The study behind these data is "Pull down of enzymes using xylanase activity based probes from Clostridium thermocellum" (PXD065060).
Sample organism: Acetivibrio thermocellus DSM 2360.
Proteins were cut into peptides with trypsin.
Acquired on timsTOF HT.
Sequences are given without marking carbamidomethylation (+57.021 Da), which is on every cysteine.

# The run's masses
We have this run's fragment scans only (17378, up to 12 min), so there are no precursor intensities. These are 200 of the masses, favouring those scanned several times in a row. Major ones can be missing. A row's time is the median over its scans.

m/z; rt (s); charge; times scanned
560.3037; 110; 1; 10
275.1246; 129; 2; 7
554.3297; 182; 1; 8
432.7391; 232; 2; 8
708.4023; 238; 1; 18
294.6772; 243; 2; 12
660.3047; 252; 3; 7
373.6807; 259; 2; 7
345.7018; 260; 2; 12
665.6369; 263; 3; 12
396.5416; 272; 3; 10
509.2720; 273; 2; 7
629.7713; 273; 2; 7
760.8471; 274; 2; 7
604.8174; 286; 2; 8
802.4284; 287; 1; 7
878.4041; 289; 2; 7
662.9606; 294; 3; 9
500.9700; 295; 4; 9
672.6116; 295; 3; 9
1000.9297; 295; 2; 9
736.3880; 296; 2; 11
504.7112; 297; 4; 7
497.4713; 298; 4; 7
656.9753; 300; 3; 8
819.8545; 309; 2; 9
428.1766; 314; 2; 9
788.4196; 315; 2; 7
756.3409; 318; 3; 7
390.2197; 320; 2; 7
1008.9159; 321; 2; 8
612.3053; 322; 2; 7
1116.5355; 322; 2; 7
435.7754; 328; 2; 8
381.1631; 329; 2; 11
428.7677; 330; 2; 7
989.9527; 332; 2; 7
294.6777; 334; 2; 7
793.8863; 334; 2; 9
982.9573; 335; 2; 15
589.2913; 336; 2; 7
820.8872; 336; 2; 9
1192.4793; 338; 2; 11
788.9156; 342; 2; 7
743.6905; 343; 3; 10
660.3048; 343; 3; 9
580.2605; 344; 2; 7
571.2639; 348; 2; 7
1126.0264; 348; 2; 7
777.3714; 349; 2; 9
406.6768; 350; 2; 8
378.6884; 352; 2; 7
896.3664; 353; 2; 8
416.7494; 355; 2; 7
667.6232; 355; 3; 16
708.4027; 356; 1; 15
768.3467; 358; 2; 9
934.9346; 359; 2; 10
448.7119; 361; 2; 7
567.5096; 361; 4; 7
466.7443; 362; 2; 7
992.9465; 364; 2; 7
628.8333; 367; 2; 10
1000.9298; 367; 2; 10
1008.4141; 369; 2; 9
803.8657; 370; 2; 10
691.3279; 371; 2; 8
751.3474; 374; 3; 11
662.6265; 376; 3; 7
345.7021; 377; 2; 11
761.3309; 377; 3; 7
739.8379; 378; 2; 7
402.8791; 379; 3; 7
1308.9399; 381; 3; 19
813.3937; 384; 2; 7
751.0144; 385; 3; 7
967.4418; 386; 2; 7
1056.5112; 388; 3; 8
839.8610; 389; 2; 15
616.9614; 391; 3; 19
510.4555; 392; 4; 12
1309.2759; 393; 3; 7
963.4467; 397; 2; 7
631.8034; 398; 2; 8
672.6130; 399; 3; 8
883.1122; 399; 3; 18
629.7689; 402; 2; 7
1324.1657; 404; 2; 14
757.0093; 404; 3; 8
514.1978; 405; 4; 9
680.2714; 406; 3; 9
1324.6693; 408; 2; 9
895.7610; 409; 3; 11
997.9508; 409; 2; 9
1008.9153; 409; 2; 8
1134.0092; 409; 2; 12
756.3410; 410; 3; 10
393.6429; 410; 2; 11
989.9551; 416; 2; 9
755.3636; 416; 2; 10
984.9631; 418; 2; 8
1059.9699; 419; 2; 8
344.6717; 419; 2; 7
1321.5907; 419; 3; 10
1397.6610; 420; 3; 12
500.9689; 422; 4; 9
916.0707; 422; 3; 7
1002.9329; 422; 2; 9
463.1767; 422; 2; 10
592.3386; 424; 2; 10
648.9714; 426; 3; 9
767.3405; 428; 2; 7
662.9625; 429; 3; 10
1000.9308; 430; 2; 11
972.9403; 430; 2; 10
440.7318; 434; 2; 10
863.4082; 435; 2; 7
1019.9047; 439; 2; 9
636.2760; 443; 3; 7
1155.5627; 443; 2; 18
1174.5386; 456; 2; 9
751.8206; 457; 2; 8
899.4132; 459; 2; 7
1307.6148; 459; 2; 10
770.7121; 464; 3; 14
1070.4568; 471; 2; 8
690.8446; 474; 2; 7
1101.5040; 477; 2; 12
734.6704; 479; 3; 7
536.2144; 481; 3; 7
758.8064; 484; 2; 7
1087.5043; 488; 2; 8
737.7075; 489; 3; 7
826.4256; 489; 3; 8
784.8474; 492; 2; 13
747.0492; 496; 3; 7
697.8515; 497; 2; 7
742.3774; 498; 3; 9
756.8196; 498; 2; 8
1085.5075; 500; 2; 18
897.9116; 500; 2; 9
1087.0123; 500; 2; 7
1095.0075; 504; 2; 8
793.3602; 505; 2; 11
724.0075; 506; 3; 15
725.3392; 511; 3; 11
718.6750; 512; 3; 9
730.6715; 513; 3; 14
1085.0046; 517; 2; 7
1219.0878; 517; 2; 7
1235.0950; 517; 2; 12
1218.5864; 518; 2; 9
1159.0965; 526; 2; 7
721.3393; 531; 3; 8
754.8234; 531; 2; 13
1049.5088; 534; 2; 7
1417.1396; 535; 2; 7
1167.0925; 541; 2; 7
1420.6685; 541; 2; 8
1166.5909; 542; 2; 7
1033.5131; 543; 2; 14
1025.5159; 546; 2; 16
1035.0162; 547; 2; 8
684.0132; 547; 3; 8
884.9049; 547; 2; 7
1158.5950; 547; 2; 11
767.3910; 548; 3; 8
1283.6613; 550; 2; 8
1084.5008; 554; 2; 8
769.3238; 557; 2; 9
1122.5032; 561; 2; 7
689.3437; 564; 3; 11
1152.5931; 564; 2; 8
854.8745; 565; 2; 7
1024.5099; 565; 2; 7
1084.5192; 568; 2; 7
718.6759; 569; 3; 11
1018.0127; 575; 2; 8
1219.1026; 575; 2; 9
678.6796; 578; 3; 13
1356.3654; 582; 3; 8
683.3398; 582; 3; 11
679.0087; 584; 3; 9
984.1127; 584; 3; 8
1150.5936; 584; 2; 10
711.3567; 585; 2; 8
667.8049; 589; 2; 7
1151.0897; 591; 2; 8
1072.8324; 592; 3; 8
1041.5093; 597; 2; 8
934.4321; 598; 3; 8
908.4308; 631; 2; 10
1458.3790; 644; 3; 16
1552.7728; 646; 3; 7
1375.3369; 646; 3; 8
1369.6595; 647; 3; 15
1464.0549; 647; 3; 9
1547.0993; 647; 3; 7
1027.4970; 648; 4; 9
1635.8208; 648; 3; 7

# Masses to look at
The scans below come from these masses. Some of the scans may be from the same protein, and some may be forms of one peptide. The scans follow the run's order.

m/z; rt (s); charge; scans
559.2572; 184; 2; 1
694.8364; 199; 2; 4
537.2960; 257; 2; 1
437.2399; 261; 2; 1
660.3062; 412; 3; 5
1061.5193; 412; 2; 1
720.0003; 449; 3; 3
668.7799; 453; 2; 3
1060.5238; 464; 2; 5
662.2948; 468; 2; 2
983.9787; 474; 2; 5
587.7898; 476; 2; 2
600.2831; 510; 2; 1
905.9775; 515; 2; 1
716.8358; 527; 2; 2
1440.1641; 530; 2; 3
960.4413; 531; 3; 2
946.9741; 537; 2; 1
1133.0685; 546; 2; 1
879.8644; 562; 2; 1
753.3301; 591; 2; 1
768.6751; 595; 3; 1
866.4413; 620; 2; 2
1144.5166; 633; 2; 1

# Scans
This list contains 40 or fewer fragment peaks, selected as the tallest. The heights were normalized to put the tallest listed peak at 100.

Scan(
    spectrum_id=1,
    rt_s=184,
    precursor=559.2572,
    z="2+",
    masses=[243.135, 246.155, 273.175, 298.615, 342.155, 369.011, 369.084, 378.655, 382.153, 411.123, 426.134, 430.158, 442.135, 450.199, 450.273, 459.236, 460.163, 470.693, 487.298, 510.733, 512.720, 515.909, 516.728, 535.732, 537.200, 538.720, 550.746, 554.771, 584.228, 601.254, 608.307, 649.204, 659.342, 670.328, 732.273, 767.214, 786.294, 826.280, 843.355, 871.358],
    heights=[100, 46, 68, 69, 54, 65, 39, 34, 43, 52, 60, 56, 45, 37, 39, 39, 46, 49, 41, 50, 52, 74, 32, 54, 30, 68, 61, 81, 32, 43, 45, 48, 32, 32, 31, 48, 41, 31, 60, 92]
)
Fragment annotation: none
Likeliest peptide: unknown

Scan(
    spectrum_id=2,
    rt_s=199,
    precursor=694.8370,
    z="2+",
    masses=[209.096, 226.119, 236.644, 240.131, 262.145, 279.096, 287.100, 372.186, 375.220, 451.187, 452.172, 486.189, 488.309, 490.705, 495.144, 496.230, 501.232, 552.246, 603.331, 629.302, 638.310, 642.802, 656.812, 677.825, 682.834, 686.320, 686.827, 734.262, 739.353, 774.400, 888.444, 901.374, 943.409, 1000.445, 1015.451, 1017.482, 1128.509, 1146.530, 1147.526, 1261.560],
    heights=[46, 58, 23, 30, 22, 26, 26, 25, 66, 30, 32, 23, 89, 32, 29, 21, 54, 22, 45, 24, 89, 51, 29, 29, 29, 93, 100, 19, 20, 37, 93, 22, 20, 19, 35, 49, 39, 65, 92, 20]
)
Fragment annotation:
375.220 → y3+ +IDK
488.309 → y4+ +L
603.331 → y5+ +D
774.400 → y7+ +GN
888.444 → y8+ +N
1017.482 → y9+ +E
1146.530 → y10+ +E
372.186 → b3+ +NKE
501.232 → b4+ +E
901.374 → b8+
451.187 → b8++
1128.509 → y10-H2O+
629.302 → y11-NH3++
226.119 → b2-NH3+
686.320 → parent-NH3++
287.100 → int(GND)
686.827 → parent-NH3++ isotope
1147.526 → y10+ isotope
Likeliest peptide: NKEENGNDLIDK
Conf.: 99%
Protein: Extracellular solute-binding protein family 1 (Cthe_1020, A3DE73)

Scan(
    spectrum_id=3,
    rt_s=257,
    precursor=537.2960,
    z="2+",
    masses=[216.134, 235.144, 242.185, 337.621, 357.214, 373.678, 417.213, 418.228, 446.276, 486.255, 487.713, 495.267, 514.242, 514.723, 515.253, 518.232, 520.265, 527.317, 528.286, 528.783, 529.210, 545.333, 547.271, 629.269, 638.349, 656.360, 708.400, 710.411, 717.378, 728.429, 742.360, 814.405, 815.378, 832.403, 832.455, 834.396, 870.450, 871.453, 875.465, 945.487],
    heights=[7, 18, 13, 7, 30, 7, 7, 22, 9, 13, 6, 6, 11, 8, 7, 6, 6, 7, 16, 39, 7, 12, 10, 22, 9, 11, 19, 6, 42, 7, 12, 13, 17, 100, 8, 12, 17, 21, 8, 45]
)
Fragment annotation:
418.228 → y4+
547.271 → y5+ +E
717.378 → y7+ +GI
832.403 → y8+ +N[+0.9840]
945.487 → y9+ +L
242.185 → b2+ +KL
357.214 → b3+ +N[+0.9840]
527.317 → b5+ +GI
656.360 → b6+ +E
870.450 → b8+ +VD
815.378 → y8-NH3+
638.349 → b6-H2O+
528.286 → parent-H2O++
528.783 → parent-NH3++
Likeliest peptide: KLN[+0.9840]GIEVDGK
Conf.: 99%
Protein: Extracellular solute-binding protein family 1 (Cthe_1020, A3DE73)

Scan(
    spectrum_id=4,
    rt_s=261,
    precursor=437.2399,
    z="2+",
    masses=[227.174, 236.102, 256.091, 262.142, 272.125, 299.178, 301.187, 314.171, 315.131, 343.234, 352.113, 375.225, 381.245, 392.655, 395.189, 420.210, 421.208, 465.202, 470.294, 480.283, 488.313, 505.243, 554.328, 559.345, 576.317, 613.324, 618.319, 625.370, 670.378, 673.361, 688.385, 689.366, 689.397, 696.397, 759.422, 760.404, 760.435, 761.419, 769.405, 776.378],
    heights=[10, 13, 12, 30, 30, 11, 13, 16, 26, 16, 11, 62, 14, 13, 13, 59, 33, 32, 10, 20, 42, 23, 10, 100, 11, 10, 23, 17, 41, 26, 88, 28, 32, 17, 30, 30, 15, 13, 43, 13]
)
Fragment annotation:
262.142 → y2+ +DK
375.225 → y3+ +I
488.313 → y4+ +L
559.345 → y5+ +A
688.385 → y6+ +E
759.422 → y7+ +A
315.131 → b3+ +NAE
470.294 → y4-H2O+
670.378 → y6-H2O+
227.174 → int(LI)
272.125 → int(AEA)
314.171 → int(EAL)
Likeliest peptide: NAEALIDK
Conf.: 99%
Protein: Alkyl hydroperoxide reductase C (Cthe_1965, A3DGV4)

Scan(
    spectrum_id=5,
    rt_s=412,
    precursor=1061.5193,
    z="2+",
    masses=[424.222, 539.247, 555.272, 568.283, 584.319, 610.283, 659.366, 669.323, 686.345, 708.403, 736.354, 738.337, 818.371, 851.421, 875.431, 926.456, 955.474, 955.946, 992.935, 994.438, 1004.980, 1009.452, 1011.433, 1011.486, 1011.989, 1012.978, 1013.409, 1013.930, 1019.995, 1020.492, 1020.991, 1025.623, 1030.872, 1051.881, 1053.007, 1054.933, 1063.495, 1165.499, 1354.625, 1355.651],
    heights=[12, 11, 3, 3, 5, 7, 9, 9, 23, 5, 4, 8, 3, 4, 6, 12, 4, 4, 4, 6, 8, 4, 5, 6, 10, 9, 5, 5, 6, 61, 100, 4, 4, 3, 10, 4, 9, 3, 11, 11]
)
Fragment annotation:
424.222 → y3+ +NYK
539.247 → y4+ +N[+0.9840]
610.283 → y5+ +A
738.337 → y6+ +Q
1355.651 → y12+
955.946 → y17++
555.272 → b5+
669.323 → b6+ +N
Likeliest peptide: IPQSENPATAFQVQAN[+0.9840]NYK as its M+1 isotope
Conf.: 70%
Protein: Endo-1,4-beta-xylanase Z (xynZ, P10478), if the peptide is right

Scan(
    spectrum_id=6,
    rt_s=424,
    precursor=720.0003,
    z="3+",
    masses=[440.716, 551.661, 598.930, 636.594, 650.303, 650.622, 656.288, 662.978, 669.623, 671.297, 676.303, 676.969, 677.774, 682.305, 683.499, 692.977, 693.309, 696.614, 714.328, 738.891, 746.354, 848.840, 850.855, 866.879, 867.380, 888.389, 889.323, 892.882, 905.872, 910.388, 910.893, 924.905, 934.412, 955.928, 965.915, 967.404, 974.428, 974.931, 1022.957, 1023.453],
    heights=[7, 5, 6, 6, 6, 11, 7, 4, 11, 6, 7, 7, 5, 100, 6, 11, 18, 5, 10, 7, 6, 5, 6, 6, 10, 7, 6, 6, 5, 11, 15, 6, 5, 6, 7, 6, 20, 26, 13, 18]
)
Fragment annotation:
866.879 → y15++
910.388 → y16++ +S
974.428 → y17++ +Q
1022.957 → y18++ +P
682.305 → y18+++
965.915 → y17-NH3++
714.328 → parent-NH3+++
867.380 → y15++ isotope
910.893 → y16++ isotope
974.931 → y17++ isotope
1023.453 → y18++ isotope
Likeliest peptide: IPQSENPATAFQVQANNYK and a calcium ion in place of two protons (+37.947 Da), position not fixed by the fragments
Conf.: 40%
Protein: Endo-1,4-beta-xylanase Z (xynZ, P10478), if the peptide is right

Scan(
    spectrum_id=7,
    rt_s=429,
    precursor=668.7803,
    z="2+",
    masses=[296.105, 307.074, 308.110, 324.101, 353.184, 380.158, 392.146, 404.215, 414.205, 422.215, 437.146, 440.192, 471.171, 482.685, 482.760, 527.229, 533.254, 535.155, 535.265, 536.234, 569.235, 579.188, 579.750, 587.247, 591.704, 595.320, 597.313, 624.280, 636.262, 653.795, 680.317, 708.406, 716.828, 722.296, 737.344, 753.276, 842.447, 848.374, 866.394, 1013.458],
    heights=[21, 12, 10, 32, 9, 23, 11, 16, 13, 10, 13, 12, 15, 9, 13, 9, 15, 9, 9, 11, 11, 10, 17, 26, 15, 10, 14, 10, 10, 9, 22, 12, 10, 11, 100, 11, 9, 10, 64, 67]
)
Fragment annotation:
404.215 → y4+
533.254 → y5+ +E
680.317 → y6+ +F
737.344 → y7+ +G
866.394 → y8+ +E
1013.458 → y9+ +F
587.247 → y10++ +C
324.101 → b2+ +YC
471.171 → b3+ +F
848.374 → y8-H2O+
296.105 → a2+
392.146 → int(FED)
437.146 → int(CFE)
Likeliest peptide: YCFEGFEDAAK
Conf.: 99%
Protein: Periplasmic binding protein/LacI transcriptional regulator (Cthe_0393, A3DCF2)

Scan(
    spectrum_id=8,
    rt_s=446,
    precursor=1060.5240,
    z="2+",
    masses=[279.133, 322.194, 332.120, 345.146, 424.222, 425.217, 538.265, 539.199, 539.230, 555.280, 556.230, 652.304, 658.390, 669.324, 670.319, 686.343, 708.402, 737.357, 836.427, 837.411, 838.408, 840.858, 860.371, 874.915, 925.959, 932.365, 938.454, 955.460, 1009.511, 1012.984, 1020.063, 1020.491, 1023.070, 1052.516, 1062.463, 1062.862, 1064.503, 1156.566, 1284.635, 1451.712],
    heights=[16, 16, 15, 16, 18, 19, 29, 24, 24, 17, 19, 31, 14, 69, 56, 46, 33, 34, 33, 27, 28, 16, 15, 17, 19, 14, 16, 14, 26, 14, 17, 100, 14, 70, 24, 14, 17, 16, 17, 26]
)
Fragment annotation:
424.222 → y3+ +NYK
538.265 → y4+ +N
737.357 → y6+ +QA
836.427 → y7+ +V
1451.712 → y13+
955.460 → y17++
555.280 → b5+
669.324 → b6+ +N
837.411 → b8+ +PA
938.454 → b9+ +T
1009.511 → b10+ +A
1156.566 → b11+ +F
1284.635 → b12+ +Q
652.304 → b6-NH3+
838.408 → b8+ isotope
Likeliest peptide: IPQSENPATAFQVQANNYK
Conf.: 95%
Protein: Endo-1,4-beta-xylanase Z (xynZ, P10478)

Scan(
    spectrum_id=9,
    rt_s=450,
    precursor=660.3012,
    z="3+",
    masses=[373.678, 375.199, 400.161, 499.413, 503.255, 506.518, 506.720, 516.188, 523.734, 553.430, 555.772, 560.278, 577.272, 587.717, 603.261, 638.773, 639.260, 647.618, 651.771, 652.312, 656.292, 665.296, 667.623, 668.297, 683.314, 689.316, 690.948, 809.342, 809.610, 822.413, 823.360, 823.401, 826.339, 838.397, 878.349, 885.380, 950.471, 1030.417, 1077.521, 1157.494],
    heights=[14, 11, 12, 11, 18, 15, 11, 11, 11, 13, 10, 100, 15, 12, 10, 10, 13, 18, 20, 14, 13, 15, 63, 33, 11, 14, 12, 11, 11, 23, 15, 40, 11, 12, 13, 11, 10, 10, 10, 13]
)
Fragment annotation: none
Likeliest peptide: unidentified

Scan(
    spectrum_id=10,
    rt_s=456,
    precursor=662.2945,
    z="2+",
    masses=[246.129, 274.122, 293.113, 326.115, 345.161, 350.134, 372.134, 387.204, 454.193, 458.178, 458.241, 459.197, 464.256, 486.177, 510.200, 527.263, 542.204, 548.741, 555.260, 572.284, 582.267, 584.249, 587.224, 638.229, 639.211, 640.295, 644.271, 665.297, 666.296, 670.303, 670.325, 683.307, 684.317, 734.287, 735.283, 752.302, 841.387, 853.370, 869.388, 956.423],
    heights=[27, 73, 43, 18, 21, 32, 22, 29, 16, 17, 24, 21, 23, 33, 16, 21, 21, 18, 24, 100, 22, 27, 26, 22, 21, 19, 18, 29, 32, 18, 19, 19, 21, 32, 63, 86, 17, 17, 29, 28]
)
Fragment annotation:
752.302 → y6+
274.122 → b2+ +IC
387.204 → b3+ +L
458.241 → b4+ +A
572.284 → b5+ +N
734.287 → y6-H2O+
555.260 → b5-NH3+
246.129 → a2+
372.134 → int(PNC)
459.197 → int(CLAN)
486.177 → int(NPNC)
587.224 → int(PNCNT)
Likeliest peptide: ICLANPNCNTF
Conf.: 70%
Protein: Endo-1,4-beta-xylanase Z (xynZ, P10478), if the peptide is right

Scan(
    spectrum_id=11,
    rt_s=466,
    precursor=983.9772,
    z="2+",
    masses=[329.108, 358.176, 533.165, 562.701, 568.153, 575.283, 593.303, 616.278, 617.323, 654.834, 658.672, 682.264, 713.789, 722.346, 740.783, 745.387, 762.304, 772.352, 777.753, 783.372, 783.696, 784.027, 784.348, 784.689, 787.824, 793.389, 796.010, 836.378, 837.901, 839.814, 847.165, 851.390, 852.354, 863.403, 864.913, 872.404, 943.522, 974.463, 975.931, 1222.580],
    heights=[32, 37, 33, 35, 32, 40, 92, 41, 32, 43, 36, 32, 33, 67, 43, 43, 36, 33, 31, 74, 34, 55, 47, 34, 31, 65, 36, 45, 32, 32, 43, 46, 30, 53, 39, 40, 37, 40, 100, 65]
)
Fragment annotation:
593.303 → y5+
722.346 → y6+ +E
793.389 → y7+ +A
1222.580 → y11+
863.403 → y16++
575.283 → b5+
745.387 → b7+ +GL
358.176 → y3-NH3+
Likeliest peptide: LQEFGGLTAEQAEAFNNK
Conf.: 90%
Protein: Ig domain protein (Cthe_2348, A3DHX1)

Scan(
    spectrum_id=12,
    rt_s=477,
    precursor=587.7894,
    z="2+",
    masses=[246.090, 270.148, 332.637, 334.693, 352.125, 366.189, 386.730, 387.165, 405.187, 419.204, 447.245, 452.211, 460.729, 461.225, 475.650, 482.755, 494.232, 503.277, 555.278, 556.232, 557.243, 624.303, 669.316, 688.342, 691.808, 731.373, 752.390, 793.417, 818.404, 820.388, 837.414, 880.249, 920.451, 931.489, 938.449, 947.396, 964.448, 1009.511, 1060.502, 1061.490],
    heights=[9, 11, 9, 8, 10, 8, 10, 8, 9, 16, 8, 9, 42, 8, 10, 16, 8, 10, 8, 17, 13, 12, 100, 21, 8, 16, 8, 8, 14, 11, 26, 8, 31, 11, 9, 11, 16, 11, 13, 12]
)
Compared with scan 8, this peptide measures about 945.47 Da lighter. The peaks in common include scan 8's b5+, b6+, b8+, b9+ and b10+.
Fragment annotation:
964.448 → y9+
1061.490 → y10+ +P
555.278 → b5+
669.316 → b6+ +N
837.414 → b8+ +PA
938.449 → b9+ +T
1009.511 → b10+ +A
947.396 → y9-NH3+
820.388 → b8-NH3+
920.451 → b9-H2O+
556.232 → int(PQSEN)
Likeliest peptide: IPQSENPATAF
Conf.: 99%
Protein: Endo-1,4-beta-xylanase Z (xynZ, P10478)

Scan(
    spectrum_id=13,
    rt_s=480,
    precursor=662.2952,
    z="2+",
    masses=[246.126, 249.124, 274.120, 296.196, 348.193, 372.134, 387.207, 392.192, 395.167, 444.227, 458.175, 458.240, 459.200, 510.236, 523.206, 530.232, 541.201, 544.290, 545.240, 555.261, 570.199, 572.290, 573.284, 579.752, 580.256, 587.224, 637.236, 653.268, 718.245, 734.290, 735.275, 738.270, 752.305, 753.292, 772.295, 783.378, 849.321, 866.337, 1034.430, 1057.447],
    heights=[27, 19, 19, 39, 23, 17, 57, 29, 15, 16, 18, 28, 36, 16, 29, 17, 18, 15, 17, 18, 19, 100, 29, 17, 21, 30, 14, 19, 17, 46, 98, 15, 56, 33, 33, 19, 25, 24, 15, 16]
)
Fragment annotation:
541.201 → y4+
752.305 → y6+ +PN
866.337 → y7+ +N
274.120 → b2+ +IC
387.207 → b3+ +L
458.240 → b4+ +A
572.290 → b5+ +N
783.378 → b7+ +PN
1057.447 → b9+ +CN
249.124 → y2-H2O+
523.206 → y4-H2O+
637.236 → y5-H2O+
734.290 → y6-H2O+
735.275 → y6-NH3+
849.321 → y7-NH3+
555.261 → b5-NH3+
246.126 → a2+
544.290 → a5+
372.134 → int(PNC)
459.200 → int(CLAN)
587.224 → int(PNCNT)
Likeliest peptide: ICLANPNCNTF
Conf.: 99%
Protein: Endo-1,4-beta-xylanase Z (xynZ, P10478)

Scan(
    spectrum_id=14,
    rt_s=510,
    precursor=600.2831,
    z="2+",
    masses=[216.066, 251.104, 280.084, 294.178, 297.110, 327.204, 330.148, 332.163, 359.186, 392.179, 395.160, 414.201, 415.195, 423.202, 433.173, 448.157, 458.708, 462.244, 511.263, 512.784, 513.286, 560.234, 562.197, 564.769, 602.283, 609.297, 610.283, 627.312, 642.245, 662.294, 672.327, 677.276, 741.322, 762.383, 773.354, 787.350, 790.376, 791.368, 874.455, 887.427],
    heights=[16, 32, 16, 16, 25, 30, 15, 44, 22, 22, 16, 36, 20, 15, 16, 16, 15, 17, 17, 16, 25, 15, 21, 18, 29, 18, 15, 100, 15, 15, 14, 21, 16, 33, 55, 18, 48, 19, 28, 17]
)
Fragment annotation:
297.110 → y2+ +DY
327.204 → b3+ +NVI
627.312 → b6+ +GQD
790.376 → b7+ +Y
392.179 → y3-H2O+
609.297 → b6-H2O+
610.283 → b6-NH3+
773.354 → b7-NH3+
762.383 → a7+
414.201 → int(IGQD)
Likeliest peptide: NVIGQDYLDY
Conf.: 65%
Protein: Endo-1,4-beta-xylanase Z (xynZ, P10478), if the peptide is right

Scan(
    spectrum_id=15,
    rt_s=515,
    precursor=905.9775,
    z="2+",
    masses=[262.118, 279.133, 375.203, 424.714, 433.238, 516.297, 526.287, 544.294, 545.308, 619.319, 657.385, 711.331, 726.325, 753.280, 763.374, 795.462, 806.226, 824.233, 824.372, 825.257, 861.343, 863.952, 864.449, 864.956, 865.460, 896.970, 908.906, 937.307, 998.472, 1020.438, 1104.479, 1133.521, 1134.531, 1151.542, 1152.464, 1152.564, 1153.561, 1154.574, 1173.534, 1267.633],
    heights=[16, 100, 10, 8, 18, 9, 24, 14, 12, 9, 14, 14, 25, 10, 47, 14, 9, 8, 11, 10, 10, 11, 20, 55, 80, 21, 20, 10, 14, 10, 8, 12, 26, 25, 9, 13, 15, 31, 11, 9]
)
Fragment annotation:
711.331 → y6+
998.472 → y9+ +SSL
1154.574 → y11+ +GV
1267.633 → y12+ +L
544.294 → b5+
657.385 → b6+ +L
526.287 → b5-H2O+
795.462 → b8-H2O+
896.970 → parent-H2O++
Likeliest peptide: TLTVELGVSSLNEGTYK
Conf.: 90%
Protein: Ig domain protein (Cthe_2348, A3DHX1)

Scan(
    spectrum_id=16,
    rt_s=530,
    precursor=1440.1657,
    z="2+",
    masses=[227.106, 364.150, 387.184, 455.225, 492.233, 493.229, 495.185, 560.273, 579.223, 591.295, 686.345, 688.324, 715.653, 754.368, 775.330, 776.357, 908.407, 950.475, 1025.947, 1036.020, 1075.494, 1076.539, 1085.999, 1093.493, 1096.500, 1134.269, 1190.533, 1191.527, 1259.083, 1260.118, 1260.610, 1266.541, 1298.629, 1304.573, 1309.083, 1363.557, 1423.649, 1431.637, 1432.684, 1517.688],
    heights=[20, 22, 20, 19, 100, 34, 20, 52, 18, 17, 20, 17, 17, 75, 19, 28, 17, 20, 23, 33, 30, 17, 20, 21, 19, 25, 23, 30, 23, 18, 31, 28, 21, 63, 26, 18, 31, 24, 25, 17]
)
Fragment annotation:
492.233 → y4+
591.295 → y5+ +V
754.368 → y6+ +Y
1075.494 → y9+ +GTY
1190.533 → y10+ +D
1304.573 → y11+ +N
1096.500 → y20++
364.150 → b3+ +FSE
560.273 → b5+ +PV
688.324 → b6+ +Q
387.184 → y3-H2O+
1431.637 → parent-NH3++
1191.527 → y10+ isotope
Likeliest peptide: FSEPVQSSSDAEVLVNDGTYYVSEEK
Conf.: 90%
Protein: Ig domain protein (Cthe_2348, A3DHX1)

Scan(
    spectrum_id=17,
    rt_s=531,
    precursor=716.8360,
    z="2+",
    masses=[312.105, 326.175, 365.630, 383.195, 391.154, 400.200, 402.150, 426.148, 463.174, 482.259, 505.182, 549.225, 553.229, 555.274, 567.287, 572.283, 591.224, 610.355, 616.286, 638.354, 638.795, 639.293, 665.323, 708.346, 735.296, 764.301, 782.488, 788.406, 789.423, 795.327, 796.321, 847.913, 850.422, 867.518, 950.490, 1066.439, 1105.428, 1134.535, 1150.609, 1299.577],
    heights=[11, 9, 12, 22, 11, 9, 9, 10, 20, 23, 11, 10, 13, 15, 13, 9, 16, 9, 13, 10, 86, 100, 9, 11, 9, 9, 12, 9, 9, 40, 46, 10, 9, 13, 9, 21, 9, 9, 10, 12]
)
Fragment annotation:
463.174 → y3+ +CHF
591.224 → y4+ +Q
795.327 → y6+ +GF
1066.439 → y9+ +DGV
638.795 → y11++ +PI
482.259 → b5+
638.354 → b7+ +GV
610.355 → a7+
383.195 → int(PIDG)
639.293 → y11++ isotope
Likeliest peptide: GVPIDGVGFQCHF
Conf.: 99%
Protein: Endo-1,4-beta-xylanase Z (xynZ, P10478)

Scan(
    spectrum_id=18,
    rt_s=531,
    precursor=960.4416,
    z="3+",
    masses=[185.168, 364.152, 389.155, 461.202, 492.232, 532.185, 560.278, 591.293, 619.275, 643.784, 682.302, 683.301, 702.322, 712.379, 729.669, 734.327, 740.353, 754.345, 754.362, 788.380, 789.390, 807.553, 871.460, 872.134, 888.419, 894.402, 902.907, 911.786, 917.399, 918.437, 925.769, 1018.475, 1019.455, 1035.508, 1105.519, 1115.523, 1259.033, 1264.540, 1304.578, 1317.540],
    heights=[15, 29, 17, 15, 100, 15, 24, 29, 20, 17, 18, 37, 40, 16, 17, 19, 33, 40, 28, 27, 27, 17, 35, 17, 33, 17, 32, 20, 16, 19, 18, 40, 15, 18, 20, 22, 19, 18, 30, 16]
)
Same neutral mass as scan 16, in a different charge state and at about the same time. The peaks in common include scan 16's b3+, b5+, y4+, y5+, y6+ and y11+.
Fragment annotation:
492.232 → y4+
591.293 → y5+ +V
754.362 → y6+ +Y
1018.475 → y8+ +TY
1304.578 → y11+ +NDG
702.322 → y12++ +V
364.152 → b3+ +FSE
461.202 → b4+ +P
560.278 → b5+ +V
1264.540 → b12+
643.784 → y11-H2O++
Likeliest peptide: FSEPVQSSSDAEVLVNDGTYYVSEEK
Conf.: 90%
Protein: Ig domain protein (Cthe_2348, A3DHX1)

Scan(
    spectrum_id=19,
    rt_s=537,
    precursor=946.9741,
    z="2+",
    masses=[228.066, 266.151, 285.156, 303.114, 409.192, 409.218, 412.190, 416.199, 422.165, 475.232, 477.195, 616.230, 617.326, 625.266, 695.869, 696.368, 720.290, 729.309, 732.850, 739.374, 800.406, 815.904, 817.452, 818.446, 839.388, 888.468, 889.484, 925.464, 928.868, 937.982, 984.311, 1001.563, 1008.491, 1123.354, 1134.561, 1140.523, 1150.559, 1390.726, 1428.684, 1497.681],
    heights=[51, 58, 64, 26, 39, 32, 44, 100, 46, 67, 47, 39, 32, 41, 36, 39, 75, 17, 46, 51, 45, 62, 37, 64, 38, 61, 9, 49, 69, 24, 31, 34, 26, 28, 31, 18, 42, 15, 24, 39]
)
Fragment annotation:
617.326 → y5+
817.452 → y7+ +SI
888.468 → y8+ +A
1001.563 → y9+ +L
1390.726 → y12+ +PEY
695.869 → y12++
739.374 → y13++ +S
285.156 → b3+ +ING
416.199 → b4+ +M
800.406 → y7-NH3+
937.982 → parent-H2O++
303.114 → int(NGM)
477.195 → int(SPEY)
696.368 → y12++ isotope
Likeliest peptide: INGMSPEYLASIDQNIK
Conf.: 90%
Protein: Endo-1,4-beta-xylanase Z (xynZ, P10478)

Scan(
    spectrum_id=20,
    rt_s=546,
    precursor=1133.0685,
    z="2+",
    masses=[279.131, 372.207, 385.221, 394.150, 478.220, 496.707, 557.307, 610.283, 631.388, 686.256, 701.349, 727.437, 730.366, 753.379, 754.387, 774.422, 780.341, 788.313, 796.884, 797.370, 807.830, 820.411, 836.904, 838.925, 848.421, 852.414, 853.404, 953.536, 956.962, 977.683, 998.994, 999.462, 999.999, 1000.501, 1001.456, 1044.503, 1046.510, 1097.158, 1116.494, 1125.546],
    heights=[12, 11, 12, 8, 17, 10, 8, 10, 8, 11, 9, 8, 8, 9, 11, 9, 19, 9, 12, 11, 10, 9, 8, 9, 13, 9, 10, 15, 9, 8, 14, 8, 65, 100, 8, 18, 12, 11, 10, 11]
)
Fragment annotation: none
Likeliest peptide: unidentified

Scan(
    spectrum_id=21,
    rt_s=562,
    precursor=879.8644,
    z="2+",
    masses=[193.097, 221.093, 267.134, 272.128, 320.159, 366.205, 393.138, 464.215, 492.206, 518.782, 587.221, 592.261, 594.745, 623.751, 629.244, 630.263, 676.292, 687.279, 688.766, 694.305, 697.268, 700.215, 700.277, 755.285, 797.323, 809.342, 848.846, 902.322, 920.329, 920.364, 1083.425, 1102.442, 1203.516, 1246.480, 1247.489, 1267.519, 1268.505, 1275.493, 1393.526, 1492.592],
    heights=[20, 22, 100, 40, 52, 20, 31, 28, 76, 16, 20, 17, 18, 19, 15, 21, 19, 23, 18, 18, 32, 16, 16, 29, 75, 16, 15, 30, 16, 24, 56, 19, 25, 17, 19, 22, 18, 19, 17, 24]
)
Fragment annotation:
267.134 → y2+ +TF
366.205 → y3+ +V
1267.519 → y10+
221.093 → b2+ +GY
320.159 → b3+ +V
492.206 → b5+ +GD
676.292 → b7+ +PS
920.364 → b9+ +DE
1083.425 → b10+ +Y
1246.480 → b11+ +Y
1393.526 → b12+ +M[+15.9949]
1492.592 → b13+ +V
1203.516 → y10-CH4SO+
193.097 → a2+
464.215 → a5+
755.285 → int(PSDEYY)
1247.489 → b11+ isotope
Likeliest peptide: GYVGDPSDEYYM[+15.9949]VTF
Conf.: 99%
Protein: Periplasmic binding protein/LacI transcriptional regulator (Cthe_0393, A3DCF2)

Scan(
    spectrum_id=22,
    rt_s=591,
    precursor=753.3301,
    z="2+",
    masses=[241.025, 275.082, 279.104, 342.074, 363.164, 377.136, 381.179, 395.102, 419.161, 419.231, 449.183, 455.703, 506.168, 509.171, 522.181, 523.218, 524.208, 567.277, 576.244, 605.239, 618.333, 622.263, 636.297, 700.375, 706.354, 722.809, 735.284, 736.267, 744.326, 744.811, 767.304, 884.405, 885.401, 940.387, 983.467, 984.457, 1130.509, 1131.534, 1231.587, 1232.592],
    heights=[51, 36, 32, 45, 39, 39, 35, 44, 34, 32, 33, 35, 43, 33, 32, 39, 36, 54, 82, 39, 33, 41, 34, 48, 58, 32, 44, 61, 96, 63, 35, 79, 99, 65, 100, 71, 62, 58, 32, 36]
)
Fragment annotation:
567.277 → y5+
884.405 → y7+ +MW
983.467 → y8+ +V
1231.587 → y10+ +TF
275.082 → b2+ +CN
622.263 → b5+ +TFV
506.168 → b4-NH3+
605.239 → b5-NH3+
735.284 → b6-H2O+
736.267 → b6-NH3+
744.326 → parent-H2O++
744.811 → parent-NH3++
1232.592 → y10+ isotope
Likeliest peptide: CNTFVMWGFTDK
Conf.: 65%
Protein: Endo-1,4-beta-xylanase Z (xynZ, P10478), if the peptide is right

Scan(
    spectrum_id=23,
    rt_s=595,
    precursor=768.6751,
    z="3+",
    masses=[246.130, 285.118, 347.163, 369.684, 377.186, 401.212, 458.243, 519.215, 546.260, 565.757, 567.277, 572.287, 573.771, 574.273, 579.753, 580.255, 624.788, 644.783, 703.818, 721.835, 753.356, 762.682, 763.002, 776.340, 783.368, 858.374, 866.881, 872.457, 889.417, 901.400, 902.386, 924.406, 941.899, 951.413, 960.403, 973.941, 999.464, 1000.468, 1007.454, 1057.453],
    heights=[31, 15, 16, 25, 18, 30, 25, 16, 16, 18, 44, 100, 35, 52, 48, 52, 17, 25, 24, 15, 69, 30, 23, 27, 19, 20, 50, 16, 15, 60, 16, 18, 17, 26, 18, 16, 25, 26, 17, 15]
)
Compared with scan 13, the neutral mass is about 980.43 Da heavier. The peaks in common include that scan's b4+, b5+, b7+ and b9+.
Fragment annotation:
567.277 → y5+
753.356 → y6+ +W
377.186 → y6++
999.464 → y8+ +VM[+15.9949]
573.771 → y9++ +F
866.881 → y14++
458.243 → b4+
572.287 → b5+ +N
783.368 → b7+ +PN
1057.453 → b9+ +CN
858.374 → y14-NH3++
1007.454 → y17-NH3++
246.130 → a2+
762.682 → parent-H2O+++
763.002 → parent-NH3+++
1000.468 → y8+ isotope
Likeliest peptide: ICLANPNCNTFVM[+15.9949]WGFTDK
Conf.: 90%
Protein: Endo-1,4-beta-xylanase Z (xynZ, P10478)

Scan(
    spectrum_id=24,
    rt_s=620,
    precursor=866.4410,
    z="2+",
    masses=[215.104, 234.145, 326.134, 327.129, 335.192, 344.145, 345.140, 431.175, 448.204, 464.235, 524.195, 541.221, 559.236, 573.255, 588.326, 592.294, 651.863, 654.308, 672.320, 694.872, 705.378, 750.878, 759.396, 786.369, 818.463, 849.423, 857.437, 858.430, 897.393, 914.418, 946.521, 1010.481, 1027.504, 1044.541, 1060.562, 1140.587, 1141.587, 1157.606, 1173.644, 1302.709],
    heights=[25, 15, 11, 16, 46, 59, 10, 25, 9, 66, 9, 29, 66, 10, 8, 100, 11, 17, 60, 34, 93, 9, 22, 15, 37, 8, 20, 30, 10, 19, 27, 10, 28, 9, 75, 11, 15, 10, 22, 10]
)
Fragment annotation:
234.145 → y2+ +SK
335.192 → y3+ +T
464.235 → y4+ +E
592.294 → y5+ +Q
705.378 → y6+ +L
818.463 → y7+ +I
946.521 → y8+ +Q
1060.562 → y9+ +N
1173.644 → y10+ +I
694.872 → y12++ +SQ
759.396 → y13++ +E
215.104 → b2+ +DV
344.145 → b3+ +E
431.175 → b4+ +S
559.236 → b5+ +Q
672.320 → b6+ +I
786.369 → b7+ +N
914.418 → b8+ +Q
1027.504 → b9+ +I
1140.587 → b10+ +L
750.878 → y13-NH3++
326.134 → b3-H2O+
541.221 → b5-H2O+
654.308 → b6-H2O+
897.393 → b8-NH3+
1010.481 → b9-NH3+
857.437 → parent-H2O++
327.129 → int(ESQ-H2O)
345.140 → int(ESQ)
1141.587 → b10+ isotope
Likeliest peptide: DVESQINQILQETSK
Conf.: 99%
Protein: Extracellular solute-binding protein family 1 (Cthe_1020, A3DE73)

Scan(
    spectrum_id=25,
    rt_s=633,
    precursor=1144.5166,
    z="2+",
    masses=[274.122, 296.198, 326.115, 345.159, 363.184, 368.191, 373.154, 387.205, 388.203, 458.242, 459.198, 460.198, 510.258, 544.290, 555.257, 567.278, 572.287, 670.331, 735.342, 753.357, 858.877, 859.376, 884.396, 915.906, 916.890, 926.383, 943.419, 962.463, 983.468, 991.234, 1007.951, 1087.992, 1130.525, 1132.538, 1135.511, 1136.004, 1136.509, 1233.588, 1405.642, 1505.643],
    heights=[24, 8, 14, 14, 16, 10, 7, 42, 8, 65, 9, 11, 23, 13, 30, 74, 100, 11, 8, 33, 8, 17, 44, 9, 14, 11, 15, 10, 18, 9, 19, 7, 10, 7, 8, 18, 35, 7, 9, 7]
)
Against scan 23, the neutral mass is about 15.98 Da lighter. The peaks in common include that scan's b4+, b5+, y5+ and y6+. Moved by the same mass, divided by the ion's charge: scan 23's y8+ to 983.468, y14++ to 858.877.
Fragment annotation:
363.184 → y3+ +TDK
510.258 → y4+ +F
567.278 → y5+ +G
753.357 → y6+ +W
884.396 → y7+ +M
983.468 → y8+ +V
1130.525 → y9+ +F
1505.643 → y12+ +CNT
858.877 → y14++ +PN
915.906 → y15++ +N
1007.951 → y17++ +LA
1087.992 → y18++ +C
274.122 → b2+ +IC
387.205 → b3+ +L
458.242 → b4+ +A
572.287 → b5+ +N
943.419 → b8+ +PNC
735.342 → y6-H2O+
555.257 → b5-NH3+
926.383 → b8-NH3+
544.290 → a5+
1135.511 → parent-H2O++
1136.004 → parent-NH3++
345.159 → int(CLA)
459.198 → int(CLAN)
1136.509 → parent-NH3++ isotope
Likeliest peptide: ICLANPNCNTFVMWGFTDK
Conf.: 99%
Protein: Endo-1,4-beta-xylanase Z (xynZ, P10478)

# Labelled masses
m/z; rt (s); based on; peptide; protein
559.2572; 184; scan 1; unassigned; -
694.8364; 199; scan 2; NKEENGNDLIDK; Extracellular solute-binding protein family 1 (A3DE73)
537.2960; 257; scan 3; KLN[+0.9840]GIEVDGK; Extracellular solute-binding protein family 1 (A3DE73)
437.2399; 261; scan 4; NAEALIDK; Alkyl hydroperoxide reductase C (A3DGV4)
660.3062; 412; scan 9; unassigned; -
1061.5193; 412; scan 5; IPQSENPATAFQVQAN[+0.9840]NYK as its M+1 isotope (uncertain); xynZ, if the peptide is right
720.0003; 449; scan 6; IPQSENPATAFQVQANNYK with a calcium ion in place of two protons (+37.947 Da) (unlocalised) (only a guess); xynZ, if the peptide is right
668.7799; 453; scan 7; YCFEGFEDAAK; Periplasmic binding protein/LacI transcriptional regulator (A3DCF2)
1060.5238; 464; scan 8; IPQSENPATAFQVQANNYK; xynZ
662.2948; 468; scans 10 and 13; ICLANPNCNTF; xynZ
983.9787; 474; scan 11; LQEFGGLTAEQAEAFNNK; Ig domain protein (A3DHX1)
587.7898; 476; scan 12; IPQSENPATAF; xynZ
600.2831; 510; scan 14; NVIGQDYLDY (uncertain); xynZ, if the peptide is right
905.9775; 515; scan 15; TLTVELGVSSLNEGTYK; Ig domain protein (A3DHX1)
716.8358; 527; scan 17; GVPIDGVGFQCHF; xynZ
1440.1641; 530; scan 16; FSEPVQSSSDAEVLVNDGTYYVSEEK; Ig domain protein (A3DHX1)
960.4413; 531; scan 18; FSEPVQSSSDAEVLVNDGTYYVSEEK; Ig domain protein (A3DHX1)
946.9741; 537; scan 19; INGMSPEYLASIDQNIK; xynZ
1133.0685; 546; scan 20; unassigned; -
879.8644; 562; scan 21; GYVGDPSDEYYM[+15.9949]VTF; Periplasmic binding protein/LacI transcriptional regulator (A3DCF2)
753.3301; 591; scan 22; CNTFVMWGFTDK (uncertain); xynZ, if the peptide is right
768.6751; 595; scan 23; ICLANPNCNTFVM[+15.9949]WGFTDK; xynZ
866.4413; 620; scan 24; DVESQINQILQETSK; Extracellular solute-binding protein family 1 (A3DE73)
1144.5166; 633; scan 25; ICLANPNCNTFVMWGFTDK; xynZ

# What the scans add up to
- Scans 2, 3 and 24: 3 peptides of Extracellular solute-binding protein family 1 (Cthe_1020, A3DE73). These scans cover residues 197-206, 304-315 and 445-459 of its 459 residues.
- Scans 7 and 21: 2 peptides of Periplasmic binding protein/LacI transcriptional regulator (Cthe_0393, A3DCF2). These scans cover residues 33-47 and 56-66 of its 321 residues.
- Scans 8, 12, 13, 17, 19, 23 and 25: 6 peptides of Endo-1,4-beta-xylanase Z (xynZ, P10478). These scans cover residues 712-741, 759-777 and 782-800 of its 837 residues. Scans 5, 6, 10, 14 and 22 may belong here too.
- Scans 11, 15, 16 and 18: 3 peptides of Ig domain protein (Cthe_2348, A3DHX1). These scans cover residues 160-177, 416-441 and 448-464 of its 1036 residues.